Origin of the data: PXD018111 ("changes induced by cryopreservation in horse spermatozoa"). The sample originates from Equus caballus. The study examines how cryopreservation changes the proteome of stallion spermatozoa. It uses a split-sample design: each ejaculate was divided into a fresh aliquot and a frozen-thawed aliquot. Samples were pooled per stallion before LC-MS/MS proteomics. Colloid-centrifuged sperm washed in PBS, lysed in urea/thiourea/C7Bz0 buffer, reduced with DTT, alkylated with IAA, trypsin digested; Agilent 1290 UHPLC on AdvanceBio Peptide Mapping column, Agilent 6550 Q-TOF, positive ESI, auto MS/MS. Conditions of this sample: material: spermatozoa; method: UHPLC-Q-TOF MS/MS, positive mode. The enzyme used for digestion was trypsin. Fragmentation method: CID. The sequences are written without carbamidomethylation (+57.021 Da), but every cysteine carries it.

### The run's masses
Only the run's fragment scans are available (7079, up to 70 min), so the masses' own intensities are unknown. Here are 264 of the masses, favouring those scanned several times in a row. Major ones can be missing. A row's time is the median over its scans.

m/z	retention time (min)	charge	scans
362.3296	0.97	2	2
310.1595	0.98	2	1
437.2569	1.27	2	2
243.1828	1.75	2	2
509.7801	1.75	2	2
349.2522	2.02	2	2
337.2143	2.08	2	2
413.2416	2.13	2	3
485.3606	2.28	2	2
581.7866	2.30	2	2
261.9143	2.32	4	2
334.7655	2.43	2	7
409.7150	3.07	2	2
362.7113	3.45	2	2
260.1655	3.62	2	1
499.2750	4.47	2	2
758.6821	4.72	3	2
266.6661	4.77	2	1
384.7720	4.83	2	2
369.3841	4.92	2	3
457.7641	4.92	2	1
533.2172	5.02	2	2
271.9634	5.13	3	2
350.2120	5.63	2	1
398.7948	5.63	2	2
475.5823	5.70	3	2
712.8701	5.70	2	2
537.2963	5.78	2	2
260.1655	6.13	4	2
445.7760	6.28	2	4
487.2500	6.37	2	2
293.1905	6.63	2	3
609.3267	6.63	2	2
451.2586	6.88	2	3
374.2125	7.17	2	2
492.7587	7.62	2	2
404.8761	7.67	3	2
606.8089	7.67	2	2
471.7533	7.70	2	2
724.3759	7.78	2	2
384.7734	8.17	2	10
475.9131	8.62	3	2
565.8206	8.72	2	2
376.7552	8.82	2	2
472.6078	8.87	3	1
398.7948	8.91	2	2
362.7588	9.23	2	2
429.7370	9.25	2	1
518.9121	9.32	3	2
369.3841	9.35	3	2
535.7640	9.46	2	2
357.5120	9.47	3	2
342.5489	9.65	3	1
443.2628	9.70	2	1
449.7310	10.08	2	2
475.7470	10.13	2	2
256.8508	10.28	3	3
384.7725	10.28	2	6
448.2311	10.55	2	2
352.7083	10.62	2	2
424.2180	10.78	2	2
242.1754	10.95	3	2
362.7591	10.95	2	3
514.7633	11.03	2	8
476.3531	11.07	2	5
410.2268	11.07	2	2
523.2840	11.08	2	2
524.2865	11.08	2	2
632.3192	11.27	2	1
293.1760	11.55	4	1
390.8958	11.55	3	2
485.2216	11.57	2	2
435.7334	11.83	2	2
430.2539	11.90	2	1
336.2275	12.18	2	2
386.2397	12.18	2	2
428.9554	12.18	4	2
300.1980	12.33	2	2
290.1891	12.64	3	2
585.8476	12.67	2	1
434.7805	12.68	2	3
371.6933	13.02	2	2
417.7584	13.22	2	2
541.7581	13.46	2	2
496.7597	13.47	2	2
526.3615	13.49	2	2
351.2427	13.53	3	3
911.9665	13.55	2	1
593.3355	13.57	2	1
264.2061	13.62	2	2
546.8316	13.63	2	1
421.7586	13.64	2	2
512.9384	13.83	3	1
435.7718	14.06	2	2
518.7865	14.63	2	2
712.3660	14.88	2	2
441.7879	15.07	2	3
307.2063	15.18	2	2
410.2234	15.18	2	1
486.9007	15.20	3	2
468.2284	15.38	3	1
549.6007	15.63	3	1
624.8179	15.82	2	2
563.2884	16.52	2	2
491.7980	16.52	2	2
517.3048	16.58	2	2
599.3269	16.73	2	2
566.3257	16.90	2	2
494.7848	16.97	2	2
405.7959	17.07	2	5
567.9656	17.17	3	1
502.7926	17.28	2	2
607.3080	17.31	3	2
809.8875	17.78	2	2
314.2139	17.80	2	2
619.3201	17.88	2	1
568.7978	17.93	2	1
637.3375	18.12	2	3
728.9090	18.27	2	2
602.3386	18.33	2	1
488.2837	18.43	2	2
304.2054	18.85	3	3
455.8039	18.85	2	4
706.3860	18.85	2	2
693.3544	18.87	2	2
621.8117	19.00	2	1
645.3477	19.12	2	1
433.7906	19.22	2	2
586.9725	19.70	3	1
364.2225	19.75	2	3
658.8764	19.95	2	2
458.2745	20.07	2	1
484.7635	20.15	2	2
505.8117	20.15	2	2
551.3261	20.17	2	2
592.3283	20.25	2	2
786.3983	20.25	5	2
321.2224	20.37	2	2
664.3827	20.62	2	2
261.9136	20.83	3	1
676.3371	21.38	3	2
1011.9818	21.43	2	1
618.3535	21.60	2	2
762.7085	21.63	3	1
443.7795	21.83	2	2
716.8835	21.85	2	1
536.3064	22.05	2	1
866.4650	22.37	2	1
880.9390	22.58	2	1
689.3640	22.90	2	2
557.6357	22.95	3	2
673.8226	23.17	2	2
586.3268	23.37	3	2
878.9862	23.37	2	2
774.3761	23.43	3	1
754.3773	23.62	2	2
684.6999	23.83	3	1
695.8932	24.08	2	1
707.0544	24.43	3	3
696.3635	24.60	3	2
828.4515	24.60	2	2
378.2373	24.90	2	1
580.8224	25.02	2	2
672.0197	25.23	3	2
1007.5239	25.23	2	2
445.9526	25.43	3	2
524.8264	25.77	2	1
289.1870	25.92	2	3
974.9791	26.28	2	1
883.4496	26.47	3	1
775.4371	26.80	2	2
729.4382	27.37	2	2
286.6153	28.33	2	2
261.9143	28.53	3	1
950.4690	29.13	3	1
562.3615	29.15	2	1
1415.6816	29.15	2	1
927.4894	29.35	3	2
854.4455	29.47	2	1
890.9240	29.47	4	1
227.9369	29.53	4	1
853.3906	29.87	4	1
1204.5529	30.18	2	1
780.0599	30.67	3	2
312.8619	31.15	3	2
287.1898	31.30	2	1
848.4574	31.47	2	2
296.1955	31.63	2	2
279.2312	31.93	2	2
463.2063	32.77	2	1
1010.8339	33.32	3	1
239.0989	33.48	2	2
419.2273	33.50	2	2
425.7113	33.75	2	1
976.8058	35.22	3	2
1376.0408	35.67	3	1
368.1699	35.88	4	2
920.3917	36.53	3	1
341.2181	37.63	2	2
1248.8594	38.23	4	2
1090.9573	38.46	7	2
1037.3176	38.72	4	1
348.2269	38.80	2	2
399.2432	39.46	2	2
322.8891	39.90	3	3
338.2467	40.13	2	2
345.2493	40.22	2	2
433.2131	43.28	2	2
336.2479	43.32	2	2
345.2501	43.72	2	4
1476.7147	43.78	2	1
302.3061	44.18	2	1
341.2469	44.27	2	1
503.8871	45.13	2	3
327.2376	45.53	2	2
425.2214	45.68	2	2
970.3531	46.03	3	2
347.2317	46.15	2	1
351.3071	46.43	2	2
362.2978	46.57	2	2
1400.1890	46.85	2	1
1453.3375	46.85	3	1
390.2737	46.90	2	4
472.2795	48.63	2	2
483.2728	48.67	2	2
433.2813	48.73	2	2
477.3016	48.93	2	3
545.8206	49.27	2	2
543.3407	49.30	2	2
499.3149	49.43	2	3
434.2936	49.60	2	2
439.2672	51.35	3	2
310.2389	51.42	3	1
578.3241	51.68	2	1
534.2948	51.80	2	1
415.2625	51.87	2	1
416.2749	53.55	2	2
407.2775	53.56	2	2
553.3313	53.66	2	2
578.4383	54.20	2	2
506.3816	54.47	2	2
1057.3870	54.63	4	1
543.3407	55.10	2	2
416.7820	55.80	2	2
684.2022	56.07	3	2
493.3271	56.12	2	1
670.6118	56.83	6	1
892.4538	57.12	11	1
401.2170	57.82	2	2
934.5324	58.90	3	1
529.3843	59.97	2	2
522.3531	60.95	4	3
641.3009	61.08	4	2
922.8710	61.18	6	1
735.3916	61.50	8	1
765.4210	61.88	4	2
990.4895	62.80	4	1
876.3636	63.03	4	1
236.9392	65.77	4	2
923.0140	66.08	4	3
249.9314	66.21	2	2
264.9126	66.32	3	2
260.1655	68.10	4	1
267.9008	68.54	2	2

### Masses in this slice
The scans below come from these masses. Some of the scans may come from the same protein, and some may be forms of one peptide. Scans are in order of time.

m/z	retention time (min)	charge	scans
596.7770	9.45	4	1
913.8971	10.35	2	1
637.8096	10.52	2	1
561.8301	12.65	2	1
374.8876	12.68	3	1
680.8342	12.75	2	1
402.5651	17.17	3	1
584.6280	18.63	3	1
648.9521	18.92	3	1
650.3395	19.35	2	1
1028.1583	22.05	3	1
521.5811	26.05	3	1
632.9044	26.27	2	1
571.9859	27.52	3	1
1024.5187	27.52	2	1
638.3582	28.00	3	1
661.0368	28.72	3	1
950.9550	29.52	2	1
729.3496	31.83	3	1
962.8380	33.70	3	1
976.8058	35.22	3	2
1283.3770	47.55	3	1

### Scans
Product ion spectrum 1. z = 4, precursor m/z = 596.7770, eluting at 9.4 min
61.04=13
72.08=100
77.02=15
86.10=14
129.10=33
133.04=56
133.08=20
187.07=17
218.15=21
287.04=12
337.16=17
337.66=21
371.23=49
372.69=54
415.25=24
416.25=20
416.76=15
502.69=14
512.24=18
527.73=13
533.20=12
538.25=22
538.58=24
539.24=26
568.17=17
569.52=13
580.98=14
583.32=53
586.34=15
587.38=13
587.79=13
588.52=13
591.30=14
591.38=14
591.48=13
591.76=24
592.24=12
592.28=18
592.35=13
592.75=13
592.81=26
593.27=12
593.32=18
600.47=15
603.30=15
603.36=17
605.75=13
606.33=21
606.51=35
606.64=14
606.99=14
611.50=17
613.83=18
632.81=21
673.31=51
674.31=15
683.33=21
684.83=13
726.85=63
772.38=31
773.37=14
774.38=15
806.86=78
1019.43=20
Likeliest peptide: CLRGEGVCSTQNSQQCMLKK
Match probability: 90%
Source protein: Acrosomal vesicle protein 1 (ACRV1, A0A3Q2I040)
Explained peaks: imm V (72.08), imm L/I (86.10), y1-H2O (129.10), a1 (133.04), b6^2 (337.16), y13^3 (538.25), prec-H2O^4 (592.28), y10^2 (632.81), b6 (673.31), y11^2 (683.33), y12^2 (726.85), b7 (772.38), y13^2 (806.86), b9 (1019.43)

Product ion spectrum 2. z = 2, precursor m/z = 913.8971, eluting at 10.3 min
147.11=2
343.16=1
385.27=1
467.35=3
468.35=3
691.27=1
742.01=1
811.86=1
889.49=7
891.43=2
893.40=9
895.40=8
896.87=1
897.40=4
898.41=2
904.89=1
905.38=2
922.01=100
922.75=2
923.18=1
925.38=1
Likeliest peptide: GEGVCSTQNSQQCMLK
Match probability: 60%
Source protein: Acrosomal vesicle protein 1 (ACRV1, A0A3Q2I040), if the peptide is right
Explained peaks: y1 (147.11), b4 (343.16), b7 (691.27), y14-H2O^2 (811.86), prec-H2O^2 (904.89), prec-NH3^2 (905.38)

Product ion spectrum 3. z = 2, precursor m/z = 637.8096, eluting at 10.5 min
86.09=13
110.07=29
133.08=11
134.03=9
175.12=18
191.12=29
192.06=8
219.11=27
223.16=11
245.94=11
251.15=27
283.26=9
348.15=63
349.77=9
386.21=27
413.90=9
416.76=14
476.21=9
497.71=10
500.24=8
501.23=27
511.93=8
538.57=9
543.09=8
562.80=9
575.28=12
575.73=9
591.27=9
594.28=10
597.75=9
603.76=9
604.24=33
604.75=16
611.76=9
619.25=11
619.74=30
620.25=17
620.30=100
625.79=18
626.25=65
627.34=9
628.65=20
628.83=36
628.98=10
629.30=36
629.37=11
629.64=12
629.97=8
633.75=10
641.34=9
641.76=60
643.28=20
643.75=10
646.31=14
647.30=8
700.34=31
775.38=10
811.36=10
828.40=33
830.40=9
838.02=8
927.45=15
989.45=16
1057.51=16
Likeliest peptide: AFEVQAQDPNR
Match probability: 99%
Source protein: Solute carrier family 2, facilitated glucose transporter member 3 (SLC2A3, A0A9L0RYT5)
Explained peaks: y1 (175.12), a2 (191.12), b2 (219.11), b3 (348.15), y3 (386.21), y4 (501.23), b5 (575.28), y5 (629.30), b6 (646.31), y6 (700.34), y7-NH3 (811.36), y7 (828.40), y8 (927.45)

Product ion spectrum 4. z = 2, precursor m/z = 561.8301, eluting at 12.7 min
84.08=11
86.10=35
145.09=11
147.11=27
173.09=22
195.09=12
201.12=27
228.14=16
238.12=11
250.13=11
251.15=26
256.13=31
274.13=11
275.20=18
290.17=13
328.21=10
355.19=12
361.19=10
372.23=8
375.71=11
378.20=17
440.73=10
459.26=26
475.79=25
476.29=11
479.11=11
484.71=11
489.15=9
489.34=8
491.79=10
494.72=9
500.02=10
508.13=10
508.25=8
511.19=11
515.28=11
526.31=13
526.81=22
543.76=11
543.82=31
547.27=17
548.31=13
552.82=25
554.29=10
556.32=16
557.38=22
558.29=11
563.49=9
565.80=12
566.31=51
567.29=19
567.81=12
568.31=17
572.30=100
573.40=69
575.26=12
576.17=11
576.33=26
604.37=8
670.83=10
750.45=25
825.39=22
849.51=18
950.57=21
Likeliest peptide: ATTVFNTLKK
Match probability: 99%
Source protein: Sperm equatorial segment protein 1 (SPESP1, A0A3Q2HFA8)
Explained peaks: imm K-NH3 (84.08), imm L/I (86.10), a2 (145.09), y1 (147.11), b2 (173.09), b3-H2O (256.13), y2 (275.20), b4-H2O (355.19), y8^2 (475.79), y4 (489.34), y9^2 (526.31), prec-H2O^2 (552.82), y6 (750.45), y7 (849.51), y8 (950.57)

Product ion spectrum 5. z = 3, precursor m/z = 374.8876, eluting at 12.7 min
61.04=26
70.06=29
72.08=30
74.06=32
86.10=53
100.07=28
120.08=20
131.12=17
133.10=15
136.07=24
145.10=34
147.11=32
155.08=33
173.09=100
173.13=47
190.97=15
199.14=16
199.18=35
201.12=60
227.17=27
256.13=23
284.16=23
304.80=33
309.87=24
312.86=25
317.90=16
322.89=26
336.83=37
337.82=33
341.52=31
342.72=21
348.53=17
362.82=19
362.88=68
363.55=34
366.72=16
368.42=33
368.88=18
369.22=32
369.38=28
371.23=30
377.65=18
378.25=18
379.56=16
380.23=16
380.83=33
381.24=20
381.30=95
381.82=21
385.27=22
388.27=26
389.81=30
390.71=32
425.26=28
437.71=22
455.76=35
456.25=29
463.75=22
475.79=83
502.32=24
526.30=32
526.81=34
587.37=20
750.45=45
Same neutral mass as scan 4, in a different charge state and at about the same time. Recurring here: scan 4's b2, y1, y6 and y8^2.
Likeliest peptide: ATTVFNTLKK
Match probability: 95%
Source protein: Sperm equatorial segment protein 1 (SPESP1, A0A3Q2HFA8)
Explained peaks: imm V (72.08), imm L/I (86.10), imm F (120.08), a2 (145.10), y1 (147.11), b2-H2O (155.08), b2 (173.09), b3-H2O (256.13), prec-H2O^3 (368.88), prec-NH3^3 (369.22), y7^2 (425.26), y8^2 (475.79), y6 (750.45)

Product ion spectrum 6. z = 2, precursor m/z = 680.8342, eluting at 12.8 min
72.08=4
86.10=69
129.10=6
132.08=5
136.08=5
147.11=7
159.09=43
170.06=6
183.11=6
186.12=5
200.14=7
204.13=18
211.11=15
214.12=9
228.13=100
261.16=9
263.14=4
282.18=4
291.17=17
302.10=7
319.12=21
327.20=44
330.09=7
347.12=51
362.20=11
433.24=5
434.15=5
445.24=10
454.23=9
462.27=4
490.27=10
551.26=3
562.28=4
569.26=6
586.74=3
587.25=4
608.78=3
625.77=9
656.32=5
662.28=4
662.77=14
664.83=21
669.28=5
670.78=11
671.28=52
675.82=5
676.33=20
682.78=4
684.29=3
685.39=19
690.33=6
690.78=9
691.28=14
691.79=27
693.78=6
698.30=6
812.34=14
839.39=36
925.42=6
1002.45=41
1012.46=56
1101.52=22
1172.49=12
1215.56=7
Likeliest peptide: WCSLTEKYSGK with an M+2 precursor
Match probability: 55%
Source protein: Fibronectin type-II domain-containing protein (LOC100070087, A0A3Q2HNU3), if the peptide is right
Explained peaks: imm L/I (86.10), y1-H2O (129.10), imm Y (136.08), y1 (147.11), imm W (159.09), y2-H2O (186.12), y2 (204.13), y3 (291.17), a2 (319.12), b2 (347.12), b3 (434.15), y4 (454.23), b9-H2O^2 (569.26)

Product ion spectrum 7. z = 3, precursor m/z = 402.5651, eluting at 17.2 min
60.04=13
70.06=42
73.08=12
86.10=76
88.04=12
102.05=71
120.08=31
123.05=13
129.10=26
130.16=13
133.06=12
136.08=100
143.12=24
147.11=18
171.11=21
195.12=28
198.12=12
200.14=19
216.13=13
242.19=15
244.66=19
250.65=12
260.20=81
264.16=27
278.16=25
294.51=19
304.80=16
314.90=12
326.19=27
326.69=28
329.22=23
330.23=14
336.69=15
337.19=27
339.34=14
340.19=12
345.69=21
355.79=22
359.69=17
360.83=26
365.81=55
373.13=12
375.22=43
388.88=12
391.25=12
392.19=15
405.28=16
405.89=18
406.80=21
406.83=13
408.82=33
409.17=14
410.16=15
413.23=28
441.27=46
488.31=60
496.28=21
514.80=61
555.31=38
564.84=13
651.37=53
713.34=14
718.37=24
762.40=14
Likeliest peptide: SKLPEYLDIK
Match probability: 99%
Source protein: Sperm equatorial segment protein 1 (SPESP1, A0A3Q2HFA8)
Explained peaks: a1 (60.04), imm P (70.06), imm L/I (86.10), imm D (88.04), imm E (102.05), y1-H2O (129.10), imm Y (136.08), y1 (147.11), b2-H2O (198.12), b2 (216.13), y4^2 (244.66), y2 (260.20), b5^2 (278.16), y5^2 (326.19), b3 (329.22), int(LPE) (340.19), b6^2 (359.69), y3 (375.22), y4 (488.31), b5 (555.31), y5 (651.37), b6 (718.37), y6-H2O (762.40)

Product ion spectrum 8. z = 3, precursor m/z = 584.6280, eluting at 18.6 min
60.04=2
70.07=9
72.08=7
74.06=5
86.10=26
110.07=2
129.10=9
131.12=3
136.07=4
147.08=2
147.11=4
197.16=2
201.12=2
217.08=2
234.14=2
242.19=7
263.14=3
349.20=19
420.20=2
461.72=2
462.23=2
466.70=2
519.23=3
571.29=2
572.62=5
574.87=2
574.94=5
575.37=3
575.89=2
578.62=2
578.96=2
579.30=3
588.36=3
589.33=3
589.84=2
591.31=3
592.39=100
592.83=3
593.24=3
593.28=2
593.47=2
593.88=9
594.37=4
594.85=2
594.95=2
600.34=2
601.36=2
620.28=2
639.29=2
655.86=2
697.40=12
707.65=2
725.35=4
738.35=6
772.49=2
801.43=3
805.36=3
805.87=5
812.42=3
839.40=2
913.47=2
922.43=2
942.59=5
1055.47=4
Likeliest peptide: FEHPQVTTDPPGLWK
Match probability: 99%
Source protein: Transmembrane protein 89 (A0A9L0SYS4)
Explained peaks: imm P (70.07), imm V (72.08), y1^2 (74.06), imm L/I (86.10), imm H (110.07), y1-H2O (129.10), y1 (147.11), y6^2 (349.20), b7^2 (420.20), b8-H2O^2 (461.72), b9-H2O^2 (519.23), prec-H2O^3 (578.62), prec-NH3^3 (578.96), prec-NH3^3 iso1 (579.30), y5 (600.34), b5 (639.29), y6 (697.40), b6 (738.35), y7 (812.42), b7 (839.40), y8 (913.47), b8-H2O (922.43), b9 (1055.47)

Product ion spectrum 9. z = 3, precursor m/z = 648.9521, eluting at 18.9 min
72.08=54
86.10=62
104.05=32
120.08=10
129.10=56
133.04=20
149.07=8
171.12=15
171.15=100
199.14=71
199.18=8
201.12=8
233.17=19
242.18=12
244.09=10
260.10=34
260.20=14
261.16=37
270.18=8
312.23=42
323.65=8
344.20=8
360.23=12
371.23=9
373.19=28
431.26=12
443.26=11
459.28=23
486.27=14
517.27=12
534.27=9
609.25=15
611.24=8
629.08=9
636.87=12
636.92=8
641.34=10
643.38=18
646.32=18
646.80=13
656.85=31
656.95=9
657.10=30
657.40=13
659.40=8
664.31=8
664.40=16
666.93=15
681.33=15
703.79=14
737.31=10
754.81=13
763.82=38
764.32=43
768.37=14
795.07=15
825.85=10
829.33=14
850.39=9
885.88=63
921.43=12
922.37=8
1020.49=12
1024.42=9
Likeliest peptide: MQIICCQNESFCNKI
Match probability: 99%
Source protein: Acrosomal vesicle protein 1 (ACRV1, A0A3Q2I040)
Explained peaks: imm L/I (86.10), imm M (104.05), imm F (120.08), imm C(cam) (133.04), y2-H2O (242.18), b2 (260.10), y2 (260.20), b3 (373.19), b4 (486.27), y4 (534.27), b5 (646.32), y5-NH3 (664.31), y5 (681.33), y6 (768.37)

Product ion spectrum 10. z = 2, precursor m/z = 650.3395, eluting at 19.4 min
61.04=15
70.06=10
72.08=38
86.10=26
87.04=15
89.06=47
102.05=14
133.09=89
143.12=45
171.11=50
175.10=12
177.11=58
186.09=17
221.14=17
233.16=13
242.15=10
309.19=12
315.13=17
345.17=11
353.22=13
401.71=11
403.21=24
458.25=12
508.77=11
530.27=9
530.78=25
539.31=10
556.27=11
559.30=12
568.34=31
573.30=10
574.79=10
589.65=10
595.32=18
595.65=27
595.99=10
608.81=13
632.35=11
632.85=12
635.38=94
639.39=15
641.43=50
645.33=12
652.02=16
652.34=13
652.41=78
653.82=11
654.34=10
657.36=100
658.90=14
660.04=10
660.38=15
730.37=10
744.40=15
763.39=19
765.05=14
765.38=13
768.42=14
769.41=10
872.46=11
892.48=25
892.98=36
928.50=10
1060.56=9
Likeliest peptide: GQELQVLEMPR
Match probability: 90%
Source protein: Family with sequence similarity 205 member A (LOC100064958, F7B2N0)
Explained peaks: imm P (70.06), imm V (72.08), imm L/I (86.10), imm E (102.05), b2 (186.09), b3 (315.13), y3 (403.21), b5 (556.27), y5 (645.33), y6 (744.40), b7 (768.42), y7 (872.46)

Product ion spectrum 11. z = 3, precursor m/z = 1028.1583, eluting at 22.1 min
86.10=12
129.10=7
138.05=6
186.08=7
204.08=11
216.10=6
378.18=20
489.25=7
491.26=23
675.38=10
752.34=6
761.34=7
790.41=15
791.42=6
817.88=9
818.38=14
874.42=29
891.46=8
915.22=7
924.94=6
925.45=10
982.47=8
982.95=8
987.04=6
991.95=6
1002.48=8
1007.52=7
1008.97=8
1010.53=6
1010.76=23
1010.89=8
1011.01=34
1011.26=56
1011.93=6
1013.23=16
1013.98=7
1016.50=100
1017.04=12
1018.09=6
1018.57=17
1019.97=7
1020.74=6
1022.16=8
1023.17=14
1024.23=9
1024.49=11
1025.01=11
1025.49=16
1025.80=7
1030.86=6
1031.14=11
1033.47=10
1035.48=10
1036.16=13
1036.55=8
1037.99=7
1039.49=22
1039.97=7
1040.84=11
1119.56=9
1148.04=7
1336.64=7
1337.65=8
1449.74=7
Likeliest peptide: LQDKNHCHVACSALLTDDLTDAIICAK
Match probability: 90%
Source protein: Lysozyme D1 (LOC100055156, F7DXW1)
Explained peaks: imm L/I (86.10), y1-H2O (129.10), y3 (378.18), y4 (491.26), y6 (675.38), b13-H2O^2 (752.34), b13^2 (761.34), y7 (790.41), b14^2 (817.88), b14^2 iso1 (818.38), b15^2 (874.42), y8 (891.46), b16^2 (924.94), b17^2 (982.47), y19-H2O^2 (1016.50), prec-H2O^3 (1022.16), b8 (1033.47), b18^2 (1039.97), y10 (1119.56)

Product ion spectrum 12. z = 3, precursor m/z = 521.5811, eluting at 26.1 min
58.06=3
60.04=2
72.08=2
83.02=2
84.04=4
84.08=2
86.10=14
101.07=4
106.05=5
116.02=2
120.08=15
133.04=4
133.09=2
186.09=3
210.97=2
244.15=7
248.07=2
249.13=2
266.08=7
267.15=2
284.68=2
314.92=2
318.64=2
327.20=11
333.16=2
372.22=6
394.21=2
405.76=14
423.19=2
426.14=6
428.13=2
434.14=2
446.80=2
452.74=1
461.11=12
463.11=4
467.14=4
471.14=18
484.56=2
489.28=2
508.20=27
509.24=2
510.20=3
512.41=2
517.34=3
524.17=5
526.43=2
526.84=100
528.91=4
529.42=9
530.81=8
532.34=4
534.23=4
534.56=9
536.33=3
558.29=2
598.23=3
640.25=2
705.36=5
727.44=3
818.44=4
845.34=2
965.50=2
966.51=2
Likeliest peptide: SGGKLDFLFFGQCS
Match probability: 90%
Source protein: Kazal-like domain-containing protein (LOC106781590, A0A3Q2I1A3)
Explained peaks: a1 (60.04), imm Q-NH3 (84.04), imm K-NH3 (84.08), imm L/I (86.10), imm Q (101.07), y1 (106.05), imm F (120.08), imm C(cam) (133.04), y2-H2O (248.07), y2 (266.08), b6 (558.29), y5 (598.23), b7 (705.36), b8 (818.44), b9 (965.50)

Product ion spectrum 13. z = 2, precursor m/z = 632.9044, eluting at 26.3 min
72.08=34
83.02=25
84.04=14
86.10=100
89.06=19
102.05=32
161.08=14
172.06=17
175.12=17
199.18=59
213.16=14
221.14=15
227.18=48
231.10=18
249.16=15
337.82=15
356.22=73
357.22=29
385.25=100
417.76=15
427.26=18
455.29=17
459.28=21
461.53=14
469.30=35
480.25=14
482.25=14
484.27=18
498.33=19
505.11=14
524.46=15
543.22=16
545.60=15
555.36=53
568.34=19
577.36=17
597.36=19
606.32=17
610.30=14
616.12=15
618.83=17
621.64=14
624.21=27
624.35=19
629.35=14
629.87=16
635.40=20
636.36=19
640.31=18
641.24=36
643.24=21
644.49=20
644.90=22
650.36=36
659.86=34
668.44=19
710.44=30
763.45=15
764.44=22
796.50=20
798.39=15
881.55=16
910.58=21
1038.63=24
Likeliest peptide: ILEIQLGIPIR
Match probability: 99%
Source protein: Family with sequence similarity 205 member A (LOC100064958, F7B2N0)
Explained peaks: imm E-H2O (84.04), imm L/I (86.10), imm E (102.05), y1 (175.12), a2 (199.18), b2 (227.18), b3 (356.22), y3 (385.25), y8^2 (455.29), b4 (469.30), y4 (498.33), y5 (555.36), b5 (597.36), y6 (668.44), b6 (710.44), y7 (796.50), y9 (1038.63)

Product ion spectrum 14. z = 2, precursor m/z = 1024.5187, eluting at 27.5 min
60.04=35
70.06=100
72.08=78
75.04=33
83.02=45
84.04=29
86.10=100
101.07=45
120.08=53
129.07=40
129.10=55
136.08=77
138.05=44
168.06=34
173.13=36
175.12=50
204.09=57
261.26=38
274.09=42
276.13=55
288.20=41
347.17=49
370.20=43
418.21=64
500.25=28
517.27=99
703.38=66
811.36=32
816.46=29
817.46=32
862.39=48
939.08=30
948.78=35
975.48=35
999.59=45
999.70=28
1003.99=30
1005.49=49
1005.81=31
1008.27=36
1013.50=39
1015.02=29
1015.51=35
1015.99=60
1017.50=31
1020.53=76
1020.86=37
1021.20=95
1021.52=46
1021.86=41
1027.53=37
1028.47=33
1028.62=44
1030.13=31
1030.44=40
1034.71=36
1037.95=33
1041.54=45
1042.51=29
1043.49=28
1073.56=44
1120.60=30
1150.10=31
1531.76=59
Likeliest peptide: FQAAVSEELQELSNDVLR
Match probability: 99%
Source protein: F-actin-capping protein subunit alpha (LOC111773936, A0A3Q2HB92)
Explained peaks: imm S (60.04), imm V (72.08), imm E-H2O (84.04), imm L/I (86.10), imm Q (101.07), imm F (120.08), y1 (175.12), b2 (276.13), y2 (288.20), b3 (347.17), b4 (418.21), b5-NH3 (500.25), b5 (517.27), y6 (703.38), y7 (816.46), b8 (862.39), b9 (975.48), prec-H2O^2 (1015.51), prec-NH3^2 (1015.99), y9 (1073.56), y13 (1531.76)

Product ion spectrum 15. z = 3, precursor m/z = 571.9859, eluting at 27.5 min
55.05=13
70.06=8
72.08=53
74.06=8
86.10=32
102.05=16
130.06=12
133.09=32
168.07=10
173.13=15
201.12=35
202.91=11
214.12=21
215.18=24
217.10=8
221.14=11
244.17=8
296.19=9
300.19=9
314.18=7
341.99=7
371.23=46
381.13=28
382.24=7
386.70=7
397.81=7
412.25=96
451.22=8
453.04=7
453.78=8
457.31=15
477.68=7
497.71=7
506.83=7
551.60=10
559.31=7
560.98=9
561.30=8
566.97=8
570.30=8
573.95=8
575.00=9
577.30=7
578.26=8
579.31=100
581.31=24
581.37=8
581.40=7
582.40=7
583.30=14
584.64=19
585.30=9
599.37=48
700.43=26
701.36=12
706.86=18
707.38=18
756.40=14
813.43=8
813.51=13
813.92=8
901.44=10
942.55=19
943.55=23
Likeliest peptide: VTLSNWAELTPELLK
Match probability: 99%
Source protein: Rhophilin associated tail protein 1 (ROPN1, F6VE27)
Explained peaks: imm P (70.06), imm V (72.08), y1^2 (74.06), imm L/I (86.10), imm E (102.05), a2 (173.13), b2 (201.12), b3-H2O (296.19), y5^2 (300.19), y5-H2O (581.37), y5 (599.37), y6 (700.43), b6 (701.36), y7 (813.51), b8 (901.44), y8 (942.55)

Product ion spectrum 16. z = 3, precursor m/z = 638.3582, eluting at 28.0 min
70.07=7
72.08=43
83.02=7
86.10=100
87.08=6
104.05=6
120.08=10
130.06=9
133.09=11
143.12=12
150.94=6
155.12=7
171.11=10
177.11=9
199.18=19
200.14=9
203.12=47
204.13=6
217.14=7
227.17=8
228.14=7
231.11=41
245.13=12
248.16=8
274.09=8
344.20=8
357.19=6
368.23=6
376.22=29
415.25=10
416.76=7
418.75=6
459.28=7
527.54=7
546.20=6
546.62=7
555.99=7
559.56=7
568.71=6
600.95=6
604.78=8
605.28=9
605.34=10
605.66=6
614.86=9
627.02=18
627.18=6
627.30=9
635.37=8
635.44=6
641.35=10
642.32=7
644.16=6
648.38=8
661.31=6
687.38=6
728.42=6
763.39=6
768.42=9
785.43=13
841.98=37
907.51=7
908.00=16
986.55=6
Likeliest peptide: VMLNDLQLVLDDLQKR
Match probability: 90%
Source protein: Dynein axonemal heavy chain 6 (DNAH6, A0A9L0R6W5)
Explained peaks: imm V (72.08), imm L/I (86.10), imm M (104.05), a2 (203.12), int(ML-CO) (217.14), b2 (231.11), int(ML) (245.13), b3 (344.20), y15^3 (605.34), y12^2 (728.42), y13^2 (785.43), y14^2 (841.98), y15^2 (907.51), y8 (986.55)

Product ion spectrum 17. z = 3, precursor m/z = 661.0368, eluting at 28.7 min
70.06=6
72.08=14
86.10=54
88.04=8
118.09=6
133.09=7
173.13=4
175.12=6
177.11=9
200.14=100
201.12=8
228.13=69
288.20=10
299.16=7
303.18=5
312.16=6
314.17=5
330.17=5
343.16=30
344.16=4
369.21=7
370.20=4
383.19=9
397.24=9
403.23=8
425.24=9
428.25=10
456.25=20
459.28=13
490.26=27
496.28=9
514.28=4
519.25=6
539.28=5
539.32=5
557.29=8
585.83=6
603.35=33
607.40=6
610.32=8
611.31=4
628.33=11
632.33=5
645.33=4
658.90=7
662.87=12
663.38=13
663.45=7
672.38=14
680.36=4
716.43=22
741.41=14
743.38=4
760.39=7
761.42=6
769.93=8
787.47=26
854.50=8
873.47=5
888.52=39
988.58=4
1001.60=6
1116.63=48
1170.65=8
Likeliest peptide: ELSLPSAIPTVLQLTDQR
Match probability: 99%
Source protein: Family with sequence similarity 205 member A (LOC100064958, F7B2N0)
Explained peaks: imm P (70.06), imm V (72.08), imm L/I (86.10), imm D (88.04), y1 (175.12), y2 (303.18), b3-H2O (312.16), b3 (330.17), int(LPSA) (369.21), b4-H2O (425.24), y4 (519.25), int(PTVLQ) (539.32), y10^2 (585.83), y5 (632.33), b7-H2O (680.36), y6 (760.39), y14-NH3^2 (761.42), y14^2 (769.93), y7 (873.47), y10 (1170.65)

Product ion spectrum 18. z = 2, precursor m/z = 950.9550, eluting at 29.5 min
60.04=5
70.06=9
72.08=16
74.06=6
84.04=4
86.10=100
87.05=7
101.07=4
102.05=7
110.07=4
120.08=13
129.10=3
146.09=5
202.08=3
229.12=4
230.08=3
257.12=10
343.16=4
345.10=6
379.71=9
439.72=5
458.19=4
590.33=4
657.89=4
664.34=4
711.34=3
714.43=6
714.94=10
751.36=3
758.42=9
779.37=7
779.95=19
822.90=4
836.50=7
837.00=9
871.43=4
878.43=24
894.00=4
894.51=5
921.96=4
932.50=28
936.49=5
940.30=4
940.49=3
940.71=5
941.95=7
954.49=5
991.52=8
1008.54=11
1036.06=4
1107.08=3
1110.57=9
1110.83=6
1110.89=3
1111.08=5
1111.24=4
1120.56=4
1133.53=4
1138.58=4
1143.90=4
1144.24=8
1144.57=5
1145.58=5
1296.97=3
Likeliest peptide: QQPSDLVDFAVDYFTR
Match probability: 60%
Source protein: cAMP-dependent protein kinase type II-alpha regulatory subunit (PRKAR2A, A0A3Q2GUY5), if the peptide is right
Explained peaks: imm S (60.04), imm P (70.06), imm V (72.08), imm T (74.06), imm Q-NH3 (84.04), imm L/I (86.10), a1 (101.07), imm F (120.08), b2 (257.12), y11-H2O^2 (664.34), b7-NH3 (751.36), y14^2 (822.90), y7 (871.43), prec-H2O^2 (941.95), y9 (1133.53)

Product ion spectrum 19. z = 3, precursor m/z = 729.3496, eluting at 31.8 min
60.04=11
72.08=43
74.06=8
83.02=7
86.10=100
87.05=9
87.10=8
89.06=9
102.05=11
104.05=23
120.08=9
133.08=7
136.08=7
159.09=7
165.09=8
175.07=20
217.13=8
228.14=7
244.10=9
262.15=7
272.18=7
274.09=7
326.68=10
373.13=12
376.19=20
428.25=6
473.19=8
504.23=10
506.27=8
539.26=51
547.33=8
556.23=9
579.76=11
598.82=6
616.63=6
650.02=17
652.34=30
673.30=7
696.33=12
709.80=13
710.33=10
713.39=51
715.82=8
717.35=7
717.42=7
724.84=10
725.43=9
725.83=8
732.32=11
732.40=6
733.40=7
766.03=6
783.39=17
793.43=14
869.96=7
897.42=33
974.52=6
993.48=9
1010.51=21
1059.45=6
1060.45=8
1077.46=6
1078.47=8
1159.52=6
Likeliest peptide: SSSEIDDIETVINMLYNSR
Match probability: 99%
Source protein: Sperm equatorial segment protein 1 (SPESP1, A0A3Q2HFA8)
Explained peaks: a1 (60.04), imm V (72.08), imm T (74.06), imm L/I (86.10), imm N (87.05), imm E (102.05), imm M (104.05), imm Y (136.08), b2 (175.07), int(IN) (228.14), b3-H2O (244.10), y2 (262.15), y5^2 (326.68), b4-H2O (373.13), y3 (376.19), int(EIDD) (473.19), b5 (504.23), y4 (539.26), y5 (652.34), y6 (783.39), y7 (897.42), y8-NH3 (993.48), y8 (1010.51), b10-H2O (1059.45), b10-H2O iso1 (1060.45), b10 (1077.46), b10 iso1 (1078.47)

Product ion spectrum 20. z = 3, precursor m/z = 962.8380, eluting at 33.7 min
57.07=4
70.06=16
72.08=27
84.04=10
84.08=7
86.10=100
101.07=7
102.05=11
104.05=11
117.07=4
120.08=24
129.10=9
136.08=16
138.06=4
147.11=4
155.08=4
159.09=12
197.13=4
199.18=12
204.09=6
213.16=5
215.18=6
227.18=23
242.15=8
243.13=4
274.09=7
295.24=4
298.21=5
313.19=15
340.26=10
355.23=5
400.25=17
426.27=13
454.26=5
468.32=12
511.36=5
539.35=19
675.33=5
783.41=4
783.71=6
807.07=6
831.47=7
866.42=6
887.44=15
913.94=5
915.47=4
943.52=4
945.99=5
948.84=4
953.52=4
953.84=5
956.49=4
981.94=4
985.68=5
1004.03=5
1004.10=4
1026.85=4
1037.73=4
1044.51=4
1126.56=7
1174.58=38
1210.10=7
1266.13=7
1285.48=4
Likeliest peptide: LLIQAPPGEFLNAFDDLCLLVRDEK
Match probability: 60%
Source protein: F-actin-capping protein subunit alpha (LOC111773936, A0A3Q2HB92), if the peptide is right
Explained peaks: imm P (70.06), imm V (72.08), imm E-H2O (84.04), imm K-NH3 (84.08), imm L/I (86.10), imm Q (101.07), imm E (102.05), imm F (120.08), y1-H2O (129.10), y1 (147.11), int(PG) (155.08), a2 (199.18), b2 (227.18), int(IQ) (242.15), int(IQA) (313.19), b3 (340.26), int(LIQ) (355.23), int(LIQA) (426.27), b4 (468.32), a5 (511.36), b5 (539.35), y20^2 (1174.58), y21^2 (1210.10)

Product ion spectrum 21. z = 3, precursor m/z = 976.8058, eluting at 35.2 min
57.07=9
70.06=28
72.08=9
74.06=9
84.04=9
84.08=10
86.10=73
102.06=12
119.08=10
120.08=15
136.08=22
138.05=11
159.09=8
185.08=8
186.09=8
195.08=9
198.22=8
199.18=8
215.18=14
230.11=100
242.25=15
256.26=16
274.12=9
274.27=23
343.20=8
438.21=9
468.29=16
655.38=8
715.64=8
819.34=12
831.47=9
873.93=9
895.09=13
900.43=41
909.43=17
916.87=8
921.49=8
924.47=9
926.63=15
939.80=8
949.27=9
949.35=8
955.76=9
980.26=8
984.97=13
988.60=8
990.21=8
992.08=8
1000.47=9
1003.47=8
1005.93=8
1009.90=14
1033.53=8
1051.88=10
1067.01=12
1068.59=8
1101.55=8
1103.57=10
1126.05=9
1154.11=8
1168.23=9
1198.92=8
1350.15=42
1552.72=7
Likeliest peptide: TQPEDLIQWAADYFGAMSHGEIPPVR
Match probability: 60%
Source protein: Rhophilin associated tail protein 1 (ROPN1, F6VE27), if the peptide is right
Explained peaks: imm P (70.06), imm V (72.08), a1 (74.06), imm E-H2O (84.04), imm L/I (86.10), imm E (102.06), imm F (120.08), imm Y (136.08), imm W (159.09), b2 (230.11), y4 (468.29), y16^2 (873.93), y17-H2O^2 (900.43), y17^2 (909.43), y24^2 (1350.15)

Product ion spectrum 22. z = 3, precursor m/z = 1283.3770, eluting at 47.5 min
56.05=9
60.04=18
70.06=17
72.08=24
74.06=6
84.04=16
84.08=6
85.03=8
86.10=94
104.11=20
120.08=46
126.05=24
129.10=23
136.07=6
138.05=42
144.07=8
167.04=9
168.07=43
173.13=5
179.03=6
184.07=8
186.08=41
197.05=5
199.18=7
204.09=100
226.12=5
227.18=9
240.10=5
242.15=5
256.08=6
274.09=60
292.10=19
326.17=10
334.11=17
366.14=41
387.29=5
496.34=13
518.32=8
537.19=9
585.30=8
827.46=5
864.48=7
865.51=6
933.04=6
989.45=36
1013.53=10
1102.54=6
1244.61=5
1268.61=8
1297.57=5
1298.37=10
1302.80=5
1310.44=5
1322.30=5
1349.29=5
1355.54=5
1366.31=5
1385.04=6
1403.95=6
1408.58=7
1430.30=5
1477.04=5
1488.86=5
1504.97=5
Likeliest peptide: VILGTDDLWPLLLAFTIIPAILQSAALPFCPESPR
Match probability: 60%
Source protein: Solute carrier family 2, facilitated glucose transporter member 3 (SLC2A3, A0A9L0RYT5), if the peptide is right
Explained peaks: imm S (60.04), imm P (70.06), imm V (72.08), imm T (74.06), imm E-H2O (84.04), imm L/I (86.10), imm F (120.08), y5 (585.30), b8 (827.46), y8 (989.45), b9 (1013.53), y9 (1102.54), y11 (1244.61)

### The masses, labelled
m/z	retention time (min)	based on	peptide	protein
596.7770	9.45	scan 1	CLRGEGVCSTQNSQQCMLKK	ACRV1
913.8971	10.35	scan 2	GEGVCSTQNSQQCMLK (uncertain)	ACRV1, if the peptide is right
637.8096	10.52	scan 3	AFEVQAQDPNR	SLC2A3
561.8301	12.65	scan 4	ATTVFNTLKK	SPESP1
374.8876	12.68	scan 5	ATTVFNTLKK	SPESP1
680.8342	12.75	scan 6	WCSLTEKYSGK with an M+2 precursor (uncertain)	Fibronectin type-II domain-containing protein (A0A3Q2HNU3), if the peptide is right
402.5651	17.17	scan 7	SKLPEYLDIK	SPESP1
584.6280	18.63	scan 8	FEHPQVTTDPPGLWK	Transmembrane protein 89 (A0A9L0SYS4)
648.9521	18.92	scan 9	MQIICCQNESFCNKI	ACRV1
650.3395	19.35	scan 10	GQELQVLEMPR	Family with sequence similarity 205 member A (F7B2N0)
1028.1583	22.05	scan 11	LQDKNHCHVACSALLTDDLTDAIICAK	Lysozyme D1 (F7DXW1)
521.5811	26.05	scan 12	SGGKLDFLFFGQCS	Kazal-like domain-containing protein (A0A3Q2I1A3)
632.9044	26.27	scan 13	ILEIQLGIPIR	Family with sequence similarity 205 member A (F7B2N0)
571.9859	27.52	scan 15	VTLSNWAELTPELLK	ROPN1
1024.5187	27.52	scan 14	FQAAVSEELQELSNDVLR	F-actin-capping protein subunit alpha (A0A3Q2HB92)
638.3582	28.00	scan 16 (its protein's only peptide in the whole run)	VMLNDLQLVLDDLQKR	DNAH6 (rests on one peptide)
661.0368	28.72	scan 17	ELSLPSAIPTVLQLTDQR	Family with sequence similarity 205 member A (F7B2N0)
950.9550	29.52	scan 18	QQPSDLVDFAVDYFTR (uncertain)	PRKAR2A, if the peptide is right
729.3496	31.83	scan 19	SSSEIDDIETVINMLYNSR	SPESP1
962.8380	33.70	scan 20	LLIQAPPGEFLNAFDDLCLLVRDEK (uncertain)	F-actin-capping protein subunit alpha (A0A3Q2HB92), if the peptide is right
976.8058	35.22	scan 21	TQPEDLIQWAADYFGAMSHGEIPPVR (uncertain)	ROPN1, if the peptide is right
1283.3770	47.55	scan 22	VILGTDDLWPLLLAFTIIPAILQSAALPFCPESPR (uncertain)	SLC2A3, if the peptide is right

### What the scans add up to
- Scans 1 and 9: 2 peptides of Acrosomal vesicle protein 1 (ACRV1, A0A3Q2I040). These scans cover residues 130-149 and 179-193 of its 193 residues. Scan 2 may belong here too.
- Scans 4, 5, 7 and 19: 3 peptides of Sperm equatorial segment protein 1 (SPESP1, A0A3Q2HFA8). These scans cover residues 278-306 and 316-325 of its 355 residues.
- Scans 10, 13 and 17: 3 peptides of Family with sequence similarity 205 member A (LOC100064958, F7B2N0). These scans cover residues 152-169, 195-205 and 893-903 of its 1319 residues.